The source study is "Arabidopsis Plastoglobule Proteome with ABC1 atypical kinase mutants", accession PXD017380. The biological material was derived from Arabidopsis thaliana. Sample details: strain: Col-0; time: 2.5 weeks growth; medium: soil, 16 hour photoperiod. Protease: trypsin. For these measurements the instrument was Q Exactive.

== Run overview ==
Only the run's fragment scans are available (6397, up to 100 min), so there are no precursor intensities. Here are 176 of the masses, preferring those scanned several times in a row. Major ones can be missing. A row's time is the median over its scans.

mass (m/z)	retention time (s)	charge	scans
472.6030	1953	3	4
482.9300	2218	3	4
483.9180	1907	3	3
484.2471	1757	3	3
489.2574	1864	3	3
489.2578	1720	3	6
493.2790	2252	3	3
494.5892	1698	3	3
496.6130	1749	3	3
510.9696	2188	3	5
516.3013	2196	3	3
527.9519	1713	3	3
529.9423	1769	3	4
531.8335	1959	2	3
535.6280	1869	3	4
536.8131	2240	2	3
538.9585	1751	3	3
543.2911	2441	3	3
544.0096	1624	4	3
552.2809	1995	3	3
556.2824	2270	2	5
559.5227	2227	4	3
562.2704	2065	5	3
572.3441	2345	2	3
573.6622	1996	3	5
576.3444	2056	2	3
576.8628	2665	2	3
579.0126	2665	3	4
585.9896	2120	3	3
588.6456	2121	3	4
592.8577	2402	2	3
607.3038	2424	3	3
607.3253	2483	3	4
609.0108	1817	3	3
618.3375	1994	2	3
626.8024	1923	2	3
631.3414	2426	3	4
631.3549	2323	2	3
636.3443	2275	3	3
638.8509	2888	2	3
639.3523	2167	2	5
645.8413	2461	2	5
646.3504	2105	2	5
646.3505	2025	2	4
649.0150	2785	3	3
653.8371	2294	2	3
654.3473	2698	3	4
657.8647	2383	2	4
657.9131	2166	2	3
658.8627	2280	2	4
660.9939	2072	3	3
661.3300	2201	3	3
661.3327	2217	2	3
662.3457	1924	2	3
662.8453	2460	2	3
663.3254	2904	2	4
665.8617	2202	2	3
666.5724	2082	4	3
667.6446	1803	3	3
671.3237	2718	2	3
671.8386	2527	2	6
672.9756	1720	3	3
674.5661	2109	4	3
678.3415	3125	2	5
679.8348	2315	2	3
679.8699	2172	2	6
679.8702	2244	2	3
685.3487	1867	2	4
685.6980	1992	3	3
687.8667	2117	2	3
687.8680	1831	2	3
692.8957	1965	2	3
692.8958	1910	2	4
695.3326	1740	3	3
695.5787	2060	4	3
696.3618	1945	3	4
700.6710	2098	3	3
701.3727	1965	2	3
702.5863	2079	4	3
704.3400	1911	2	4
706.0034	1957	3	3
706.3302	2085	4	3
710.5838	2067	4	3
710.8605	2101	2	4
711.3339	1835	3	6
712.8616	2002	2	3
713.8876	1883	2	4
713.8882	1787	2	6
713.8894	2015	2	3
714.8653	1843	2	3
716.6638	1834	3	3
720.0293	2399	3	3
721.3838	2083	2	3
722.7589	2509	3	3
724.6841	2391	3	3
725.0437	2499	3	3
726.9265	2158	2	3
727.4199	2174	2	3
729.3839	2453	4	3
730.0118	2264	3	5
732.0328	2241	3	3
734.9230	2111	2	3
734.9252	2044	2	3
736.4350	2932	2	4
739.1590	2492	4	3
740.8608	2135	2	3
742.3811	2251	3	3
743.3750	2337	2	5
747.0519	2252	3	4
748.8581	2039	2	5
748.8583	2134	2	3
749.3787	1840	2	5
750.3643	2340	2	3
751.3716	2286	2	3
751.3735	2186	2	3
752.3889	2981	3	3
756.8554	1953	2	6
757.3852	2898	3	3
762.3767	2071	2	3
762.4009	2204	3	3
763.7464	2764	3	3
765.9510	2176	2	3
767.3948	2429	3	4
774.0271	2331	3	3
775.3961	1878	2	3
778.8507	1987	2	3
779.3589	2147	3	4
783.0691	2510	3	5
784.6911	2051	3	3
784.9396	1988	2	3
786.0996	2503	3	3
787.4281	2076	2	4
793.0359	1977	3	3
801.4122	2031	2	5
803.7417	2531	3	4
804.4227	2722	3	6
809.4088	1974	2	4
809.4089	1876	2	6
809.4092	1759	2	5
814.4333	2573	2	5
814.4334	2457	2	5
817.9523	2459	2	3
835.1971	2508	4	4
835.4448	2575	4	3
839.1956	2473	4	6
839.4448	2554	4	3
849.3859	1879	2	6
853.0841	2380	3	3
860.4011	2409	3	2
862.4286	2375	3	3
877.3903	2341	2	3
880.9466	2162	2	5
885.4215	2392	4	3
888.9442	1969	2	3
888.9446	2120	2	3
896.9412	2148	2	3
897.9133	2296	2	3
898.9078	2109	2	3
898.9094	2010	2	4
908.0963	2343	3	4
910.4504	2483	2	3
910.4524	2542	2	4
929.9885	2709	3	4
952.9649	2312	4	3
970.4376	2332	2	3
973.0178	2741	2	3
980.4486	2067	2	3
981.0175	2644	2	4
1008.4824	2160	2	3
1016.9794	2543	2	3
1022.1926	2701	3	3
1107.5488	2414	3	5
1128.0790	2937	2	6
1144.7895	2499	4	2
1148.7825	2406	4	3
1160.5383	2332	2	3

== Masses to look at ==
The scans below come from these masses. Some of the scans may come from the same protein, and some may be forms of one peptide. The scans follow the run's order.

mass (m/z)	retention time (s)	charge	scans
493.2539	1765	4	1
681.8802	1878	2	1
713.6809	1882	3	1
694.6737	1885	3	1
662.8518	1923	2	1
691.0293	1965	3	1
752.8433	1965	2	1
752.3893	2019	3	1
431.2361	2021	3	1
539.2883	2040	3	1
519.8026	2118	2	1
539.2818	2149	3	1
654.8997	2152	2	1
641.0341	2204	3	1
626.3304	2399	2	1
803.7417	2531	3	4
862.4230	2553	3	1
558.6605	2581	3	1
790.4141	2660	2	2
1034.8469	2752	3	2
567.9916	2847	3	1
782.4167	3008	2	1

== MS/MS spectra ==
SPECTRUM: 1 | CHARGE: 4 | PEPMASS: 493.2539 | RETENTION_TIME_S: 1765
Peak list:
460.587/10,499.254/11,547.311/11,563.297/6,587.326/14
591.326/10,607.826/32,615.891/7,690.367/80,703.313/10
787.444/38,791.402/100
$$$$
Likeliest peptide: STSISDPTHEKPGPEFLK (low)
Protein: Protein MITOFERRINLIKE 1, chloroplastic (MFL1, Q9FHX2), if the peptide is right
Annotation:
mz,ion
460.587,y12+++
591.326,y10++
690.367,y12++
787.444,y7
791.402,y14++

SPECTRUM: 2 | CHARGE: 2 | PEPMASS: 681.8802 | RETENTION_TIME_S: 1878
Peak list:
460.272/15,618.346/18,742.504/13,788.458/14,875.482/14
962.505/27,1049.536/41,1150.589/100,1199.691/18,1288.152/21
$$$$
Likeliest peptide: VITSSSGISAAELK (high)
Protein: TraB family protein (MSG15.11, Q9FJ89)
Annotation:
mz,ion
460.272,y4
618.346,y6
788.458,y8
875.482,y9
962.505,y10
1049.536,y11
1150.589,y12

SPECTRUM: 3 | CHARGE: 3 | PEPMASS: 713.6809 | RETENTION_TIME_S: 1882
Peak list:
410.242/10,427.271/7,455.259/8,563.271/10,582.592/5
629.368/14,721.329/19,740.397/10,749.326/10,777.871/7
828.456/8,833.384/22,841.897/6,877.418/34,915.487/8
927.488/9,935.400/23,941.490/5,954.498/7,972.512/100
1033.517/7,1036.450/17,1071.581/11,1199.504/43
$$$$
Likeliest peptide: ANSLAQLGK(+57.02)YTGEGESEEAK (low)
Protein: Fructose-bisphosphate aldolase 2, chloroplastic (FBA2, Q944G9) (or a close relative), if the peptide is right
Annotation:
mz,ion
563.271,y5
721.329,y13++
749.326,y7
777.871,y14++
833.384,y15-NH3++
841.897,y15++
877.418,y16++
935.400,y9
1036.450,y10
1199.504,y11

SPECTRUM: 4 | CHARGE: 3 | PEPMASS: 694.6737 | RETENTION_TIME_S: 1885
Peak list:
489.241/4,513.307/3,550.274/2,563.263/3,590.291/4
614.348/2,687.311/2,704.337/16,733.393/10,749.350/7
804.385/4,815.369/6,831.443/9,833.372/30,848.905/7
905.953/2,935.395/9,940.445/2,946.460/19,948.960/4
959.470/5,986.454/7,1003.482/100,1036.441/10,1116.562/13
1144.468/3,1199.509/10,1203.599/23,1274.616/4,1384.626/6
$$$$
Likeliest peptide: ANSLAQLGKYTGEGESEEAK (fairly high)
Protein: Fructose-bisphosphate aldolase 2, chloroplastic (FBA2, Q944G9) (or a close relative)
Annotation:
mz,ion
563.263,y5
749.350,y14++
804.385,y15-H2O++
848.905,y16++
935.395,y9
940.445,y18-NH3++
948.960,y18++
1036.441,y10
1199.509,y11
1384.626,y13
Probably mixed in: LASIGLENTEANR, charge 2, m/z 694.36; its peaks: y4 489.241, y5 590.291, y7 833.372, y8 946.460, y9 1003.482, y10 1116.562, y11 1203.599

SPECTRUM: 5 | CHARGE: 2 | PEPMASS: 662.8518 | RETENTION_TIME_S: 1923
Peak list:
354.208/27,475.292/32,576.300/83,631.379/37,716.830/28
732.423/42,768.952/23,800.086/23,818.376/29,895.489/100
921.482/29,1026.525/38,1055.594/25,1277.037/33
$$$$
Likeliest peptide: LGGAMYTGVAGTVK (fairly high)
Protein: Protein MITOFERRINLIKE 1, chloroplastic (MFL1, Q9FHX2)
Annotation:
mz,ion
475.292,y5
631.379,y7
732.423,y8
895.489,y9
1026.525,y10

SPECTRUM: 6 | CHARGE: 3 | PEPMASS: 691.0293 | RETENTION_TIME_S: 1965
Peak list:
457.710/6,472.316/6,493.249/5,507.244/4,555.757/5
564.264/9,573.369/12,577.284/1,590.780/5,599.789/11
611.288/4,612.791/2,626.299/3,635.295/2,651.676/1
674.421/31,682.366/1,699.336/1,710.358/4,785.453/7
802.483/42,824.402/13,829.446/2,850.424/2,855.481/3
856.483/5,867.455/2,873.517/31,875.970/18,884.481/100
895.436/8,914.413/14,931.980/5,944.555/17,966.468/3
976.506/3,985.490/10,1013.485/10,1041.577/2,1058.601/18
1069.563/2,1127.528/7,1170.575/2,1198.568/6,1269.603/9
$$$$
Likeliest peptide: TW(+15.99)GGRPENVNAAQTTLLAR (medium)
Protein: Fructose-bisphosphate aldolase 2, chloroplastic (FBA2, Q944G9), if the peptide is right
Annotation:
mz,ion
457.710,b8++
507.244,b9++
555.757,b10-NH3++
564.264,b10++
573.369,y5
590.780,b11-H2O++
599.789,b11++
626.299,b12-H2O++
635.295,b12++
674.421,y6
699.336,b13++
785.453,y7-NH3
802.483,y7
856.483,y8-NH3
873.517,y8
875.970,y17-NH3++
884.481,y17++
914.413,b8
944.555,y9
976.506,y18-H2O++
985.490,a9
1013.485,b9
1041.577,y10-NH3
1058.601,y10
1127.528,b10
1170.575,a11
1198.568,b11
1269.603,b12

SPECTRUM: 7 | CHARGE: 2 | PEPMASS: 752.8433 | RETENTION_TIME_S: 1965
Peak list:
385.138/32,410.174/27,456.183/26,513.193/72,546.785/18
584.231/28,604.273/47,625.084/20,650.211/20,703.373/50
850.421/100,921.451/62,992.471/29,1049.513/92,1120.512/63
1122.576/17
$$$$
Likeliest peptide: (-17.03)-QSGEAGAAFVNSGGNR (fairly high)
Protein: DUF1995 domain-containing protein (C24_LOCUS23364, A0A5S9Y7W3)
Annotation:
mz,ion
385.138,b4
513.193,b6
584.231,b7
604.273,y6
850.421,y8
921.451,y9
992.471,y10
1049.513,y11

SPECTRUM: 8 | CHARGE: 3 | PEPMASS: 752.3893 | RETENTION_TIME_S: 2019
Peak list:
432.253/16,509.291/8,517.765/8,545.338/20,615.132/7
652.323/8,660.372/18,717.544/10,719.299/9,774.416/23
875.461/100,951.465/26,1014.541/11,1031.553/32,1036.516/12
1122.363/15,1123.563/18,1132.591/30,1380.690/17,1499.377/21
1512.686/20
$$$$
Likeliest peptide: AIC(+57.02)IVHNE(+14.02)TATGVTNDISAVR (very low)
Protein: Serine--glyoxylate aminotransferase (AGT1, Q56YA5), if the peptide is right
Annotation:
mz,ion
432.253,y4
517.765,b9-H2O++
545.338,y5
660.372,y6
774.416,y7
875.461,y8
951.465,b8
1014.541,y10-NH3
1031.553,y10
1123.563,b10
1132.591,y11
1380.690,b13

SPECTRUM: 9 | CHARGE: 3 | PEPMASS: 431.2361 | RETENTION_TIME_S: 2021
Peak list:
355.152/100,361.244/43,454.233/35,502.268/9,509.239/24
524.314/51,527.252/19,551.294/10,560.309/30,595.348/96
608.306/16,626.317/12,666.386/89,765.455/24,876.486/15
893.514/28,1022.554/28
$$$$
Likeliest peptide: ATPEQVAAYTLK (high)
Protein: Fructose-bisphosphate aldolase 2, chloroplastic (FBA2, Q944G9)
Annotation:
mz,ion
361.244,y3
454.233,internal PEQV
509.239,b5-H2O
524.314,y4
527.252,b5
560.309,y10++
595.348,y5
608.306,b6-H2O
626.317,b6
666.386,y6
765.455,y7
876.486,y8-NH3
893.514,y8
1022.554,y9

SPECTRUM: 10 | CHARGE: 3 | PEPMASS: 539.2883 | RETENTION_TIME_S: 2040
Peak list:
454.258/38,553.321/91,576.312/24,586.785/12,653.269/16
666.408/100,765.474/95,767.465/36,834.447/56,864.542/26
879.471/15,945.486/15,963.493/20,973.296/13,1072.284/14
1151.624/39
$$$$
Likeliest peptide: TSLYGDDVVIVAAHR (fairly high)
Protein: 3-ketoacyl-CoA thiolase 2, peroxisomal (PED1, Q56WD9)
Annotation:
mz,ion
454.258,y4
553.321,y5
576.312,y11++
666.408,y6
765.474,y7
864.542,y8
1151.624,y11

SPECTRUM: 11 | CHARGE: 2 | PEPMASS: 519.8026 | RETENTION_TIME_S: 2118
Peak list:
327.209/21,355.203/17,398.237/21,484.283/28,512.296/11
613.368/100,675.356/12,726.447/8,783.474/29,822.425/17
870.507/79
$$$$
Likeliest peptide: APSGLPIDLR (high)
Protein: Enoyl-[acyl-carrier-protein] reductase [NADH], chloroplastic (MOD1, Q9SLA8)
Annotation:
mz,ion
484.283,y9++
613.368,y5
726.447,y6
783.474,y7
870.507,y8

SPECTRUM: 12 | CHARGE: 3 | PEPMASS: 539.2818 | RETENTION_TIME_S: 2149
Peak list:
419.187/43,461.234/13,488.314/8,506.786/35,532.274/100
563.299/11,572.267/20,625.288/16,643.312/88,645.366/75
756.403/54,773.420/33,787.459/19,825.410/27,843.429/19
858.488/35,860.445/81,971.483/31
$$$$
Likeliest peptide: KADEQALSQLLEDR (high)
Protein: Signal recognition particle 43 kDa protein, chloroplastic (CAO, O22265)
Annotation:
mz,ion
419.187,y3
532.274,y4
572.267,b5
625.288,b6-H2O
643.312,b6
645.366,y5
756.403,b7
773.420,y6
825.410,b8-H2O
843.429,b8
860.445,y7
971.483,b9

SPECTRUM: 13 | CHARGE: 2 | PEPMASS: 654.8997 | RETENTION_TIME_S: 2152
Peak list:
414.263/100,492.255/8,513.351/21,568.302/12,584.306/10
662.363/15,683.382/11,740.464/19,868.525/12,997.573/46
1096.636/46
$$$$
Likeliest peptide: VLVEQNIVPGIK (high)
Protein: Fructose-bisphosphate aldolase 2, chloroplastic (FBA2, Q944G9) (or a close relative)
Annotation:
mz,ion
414.263,y4
683.382,b6
740.464,y7
868.525,y8
997.573,y9
1096.636,y10

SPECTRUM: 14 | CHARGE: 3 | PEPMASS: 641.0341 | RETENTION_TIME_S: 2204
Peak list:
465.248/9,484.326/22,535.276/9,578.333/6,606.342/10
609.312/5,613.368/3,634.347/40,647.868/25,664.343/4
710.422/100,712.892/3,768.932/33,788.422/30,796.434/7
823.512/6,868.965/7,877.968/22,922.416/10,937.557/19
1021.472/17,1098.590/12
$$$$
Likeliest peptide: HHLFVPGPVNIPEPVIR (high)
Protein: Serine--glyoxylate aminotransferase (AGT1, Q56YA5)
Annotation:
mz,ion
465.248,internal PGPVN
484.326,y4
535.276,b4
578.333,internal PGPVNI
606.342,b11++
613.368,y5
634.347,b5
710.422,y6
788.422,b7
823.512,y7
937.557,y8
1098.590,b10

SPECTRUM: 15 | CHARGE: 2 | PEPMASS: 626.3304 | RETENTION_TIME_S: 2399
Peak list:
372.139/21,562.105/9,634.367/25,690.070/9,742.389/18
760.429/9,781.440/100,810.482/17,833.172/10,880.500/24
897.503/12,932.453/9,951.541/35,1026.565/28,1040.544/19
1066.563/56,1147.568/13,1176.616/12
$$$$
Likeliest peptide: NADAVFAFQLR (high)
Protein: ATP sulfurylase 1, chloroplastic (APS1, Q9LIK9)
Annotation:
mz,ion
634.367,y5
781.440,y6
880.500,y7
951.541,y8
1066.563,y9

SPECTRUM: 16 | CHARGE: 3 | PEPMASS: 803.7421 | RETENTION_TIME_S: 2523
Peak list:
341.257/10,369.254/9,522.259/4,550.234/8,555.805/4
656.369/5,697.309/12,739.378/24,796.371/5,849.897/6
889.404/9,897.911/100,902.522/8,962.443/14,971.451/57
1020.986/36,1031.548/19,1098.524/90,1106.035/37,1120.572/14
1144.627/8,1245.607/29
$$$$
Likeliest peptide: VVGIVFPGGSNHFPFDYVNSTR (fairly high)
Protein: hypothetical protein (AT9943_LOCUS3214, A0A7G2E0W2)
Annotation:
mz,ion
341.257,a4
369.254,b4
739.378,y6
889.404,y16-NH3++
897.911,y16++
962.443,y17-H2O++
971.451,y17++
1020.986,y18++
1098.524,y9
1106.035,y20++
1245.607,y10

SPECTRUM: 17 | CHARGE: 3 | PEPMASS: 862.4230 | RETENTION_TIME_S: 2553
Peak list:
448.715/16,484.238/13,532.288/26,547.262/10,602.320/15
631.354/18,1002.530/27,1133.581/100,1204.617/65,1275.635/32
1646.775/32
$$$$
Likeliest peptide: M(+15.99)VVSTYQAASGAGAAAMEELVQQTR (fairly high)
Protein: aspartate-semialdehyde dehydrogenase (Q9LQU9)
Annotation:
mz,ion
532.288,y4
631.354,y5
1002.530,y8
1133.581,y9
1204.617,y10
1275.635,y11

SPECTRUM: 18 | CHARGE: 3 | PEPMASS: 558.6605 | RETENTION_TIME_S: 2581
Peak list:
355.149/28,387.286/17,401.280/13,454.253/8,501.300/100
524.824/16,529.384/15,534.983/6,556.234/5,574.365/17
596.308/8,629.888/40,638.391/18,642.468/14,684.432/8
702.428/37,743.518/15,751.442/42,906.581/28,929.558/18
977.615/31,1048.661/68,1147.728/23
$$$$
Compared with scan 9, this peptide measures about 382.27 Da heavier. Moved by the same mass: that scan's y3 to 743.518 (y6 here), y4 to 906.581 (y7 here), y5 to 977.615 (y8 here), y6 to 1048.661 (y9 here), y7 to 1147.728 (y10 here).
Likeliest peptide: ATPEQVAAYTLKLLR (high)
Protein: Fructose-bisphosphate aldolase 2, chloroplastic (FBA2, Q944G9)
Annotation:
mz,ion
501.300,y13+++
524.824,y9++
529.384,y4
534.983,y14+++
574.365,y10++
596.308,internal PEQVAA
629.888,y11-NH3++
638.391,y11++
642.468,y5
743.518,y6
751.442,y13++
906.581,y7
977.615,y8
1048.661,y9
1147.728,y10

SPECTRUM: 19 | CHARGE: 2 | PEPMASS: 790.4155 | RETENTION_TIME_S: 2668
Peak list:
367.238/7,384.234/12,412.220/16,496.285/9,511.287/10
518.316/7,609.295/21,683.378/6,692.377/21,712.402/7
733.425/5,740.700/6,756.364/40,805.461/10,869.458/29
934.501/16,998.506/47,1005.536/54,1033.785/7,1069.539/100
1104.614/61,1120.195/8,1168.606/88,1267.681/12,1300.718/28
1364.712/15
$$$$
Likeliest peptide: TNPVVAEIFSLM(+15.99)SR (high)
Protein: Magnesium-protoporphyrin IX monomethyl ester [oxidative] cyclase, chloroplastic (CRD1, Q9M591)
Annotation:
mz,ion
412.220,b4
511.287,b5
609.295,y5
692.377,y6-CH4SO
756.364,y6
805.461,y7-CH4SO
869.458,y7
934.501,y8-CH4SO
998.506,y8
1005.536,y9-CH4SO
1069.539,y9
1104.614,y10-CH4SO
1168.606,y10
1267.681,y11
1364.712,y12

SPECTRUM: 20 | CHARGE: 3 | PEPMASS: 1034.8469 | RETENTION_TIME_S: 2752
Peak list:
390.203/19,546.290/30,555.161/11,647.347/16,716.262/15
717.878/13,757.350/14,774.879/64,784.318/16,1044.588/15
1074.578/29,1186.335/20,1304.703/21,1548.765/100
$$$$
Likeliest peptide: LAFSEVLSSDTVFSAPM(+15.99)TETNSLLGVDQK (low)
Protein: hypothetical protein (AT9943_LOCUS17567, A0A7G2F3G0), if the peptide is right
Annotation:
mz,ion
390.203,y3
546.290,y5
647.347,b6
774.879,y14++
1074.578,y10
1548.765,y14

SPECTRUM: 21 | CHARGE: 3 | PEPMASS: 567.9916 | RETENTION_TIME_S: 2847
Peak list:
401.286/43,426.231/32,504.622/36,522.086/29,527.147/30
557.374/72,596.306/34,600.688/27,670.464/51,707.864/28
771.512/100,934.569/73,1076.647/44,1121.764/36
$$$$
Likeliest peptide: ATPEQVAAYTLK(+27.99)LLR (low)
Protein: Fructose-bisphosphate aldolase 2, chloroplastic (FBA2, Q944G9), if the peptide is right
Annotation:
mz,ion
401.286,y3
557.374,y4
596.306,internal PEQVAA
670.464,y5
771.512,y6
934.569,y7
1076.647,y9

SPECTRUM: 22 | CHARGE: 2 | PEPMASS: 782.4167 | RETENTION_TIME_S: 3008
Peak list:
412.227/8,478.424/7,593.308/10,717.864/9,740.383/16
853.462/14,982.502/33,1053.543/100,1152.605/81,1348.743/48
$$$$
Against scan 19, the neutral mass is about 16.00 Da lighter. The peaks in common include that scan's b4. Shifted by that mass: that scan's y5 to 593.308, y6 to 740.383, y7 to 853.462, y8 to 982.502, y9 to 1053.543.
Likeliest peptide: TNPVVAEIFSLMSR (high)
Protein: Magnesium-protoporphyrin IX monomethyl ester [oxidative] cyclase, chloroplastic (CRD1, Q9M591)
Annotation:
mz,ion
412.227,b4
593.308,y5
740.383,y6
853.462,y7
982.502,y8
1053.543,y9
1152.605,y10
1348.743,y12

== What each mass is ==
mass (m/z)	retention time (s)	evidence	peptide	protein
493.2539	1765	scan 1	STSISDPTHEKPGPEFLK (uncertain)	MFL1, if the peptide is right
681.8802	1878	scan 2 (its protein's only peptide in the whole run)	VITSSSGISAAELK	MSG15.11 (rests on one peptide)
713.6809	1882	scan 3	ANSLAQLGK(+57.02)YTGEGESEEAK (only a guess)	FBA2 (or a close relative), if the peptide is right
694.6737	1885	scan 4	ANSLAQLGKYTGEGESEEAK	FBA2 (or a close relative)
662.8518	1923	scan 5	LGGAMYTGVAGTVK	MFL1
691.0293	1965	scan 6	TW(+15.99)GGRPENVNAAQTTLLAR (uncertain)	FBA2, if the peptide is right
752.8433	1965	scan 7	(-17.03)-QSGEAGAAFVNSGGNR	DUF1995 domain-containing protein (A0A5S9Y7W3)
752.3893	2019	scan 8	AIC(+57.02)IVHNE(+14.02)TATGVTNDISAVR (only a guess)	AGT1, if the peptide is right
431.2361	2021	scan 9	ATPEQVAAYTLK	FBA2
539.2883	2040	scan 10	TSLYGDDVVIVAAHR	PED1
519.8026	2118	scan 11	APSGLPIDLR	MOD1
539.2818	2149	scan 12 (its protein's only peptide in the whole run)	KADEQALSQLLEDR	CAO (rests on one peptide)
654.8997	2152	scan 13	VLVEQNIVPGIK	FBA2 (or a close relative)
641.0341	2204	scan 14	HHLFVPGPVNIPEPVIR	AGT1
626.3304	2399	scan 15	NADAVFAFQLR	APS1
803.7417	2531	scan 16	VVGIVFPGGSNHFPFDYVNSTR	hypothetical protein (A0A7G2E0W2)
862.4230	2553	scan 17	M(+15.99)VVSTYQAASGAGAAAMEELVQQTR	aspartate-semialdehyde dehydrogenase (Q9LQU9)
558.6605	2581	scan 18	ATPEQVAAYTLKLLR	FBA2
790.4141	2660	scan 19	TNPVVAEIFSLM(+15.99)SR	CRD1
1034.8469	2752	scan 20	LAFSEVLSSDTVFSAPM(+15.99)TETNSLLGVDQK (uncertain)	hypothetical protein (A0A7G2F3G0), if the peptide is right
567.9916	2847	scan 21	ATPEQVAAYTLK(+27.99)LLR (only a guess)	FBA2, if the peptide is right
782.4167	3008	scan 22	TNPVVAEIFSLMSR	CRD1

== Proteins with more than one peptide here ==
- Scans 4, 9, 13 and 18: 4 peptides of Fructose-bisphosphate aldolase 2, chloroplastic (FBA2, Q944G9). These scans cover residues 135-146, 281-295 and 369-388 of its 398 residues. 2 of the peptides could also come from a close relative. Scans 3, 6 and 21 may belong here too.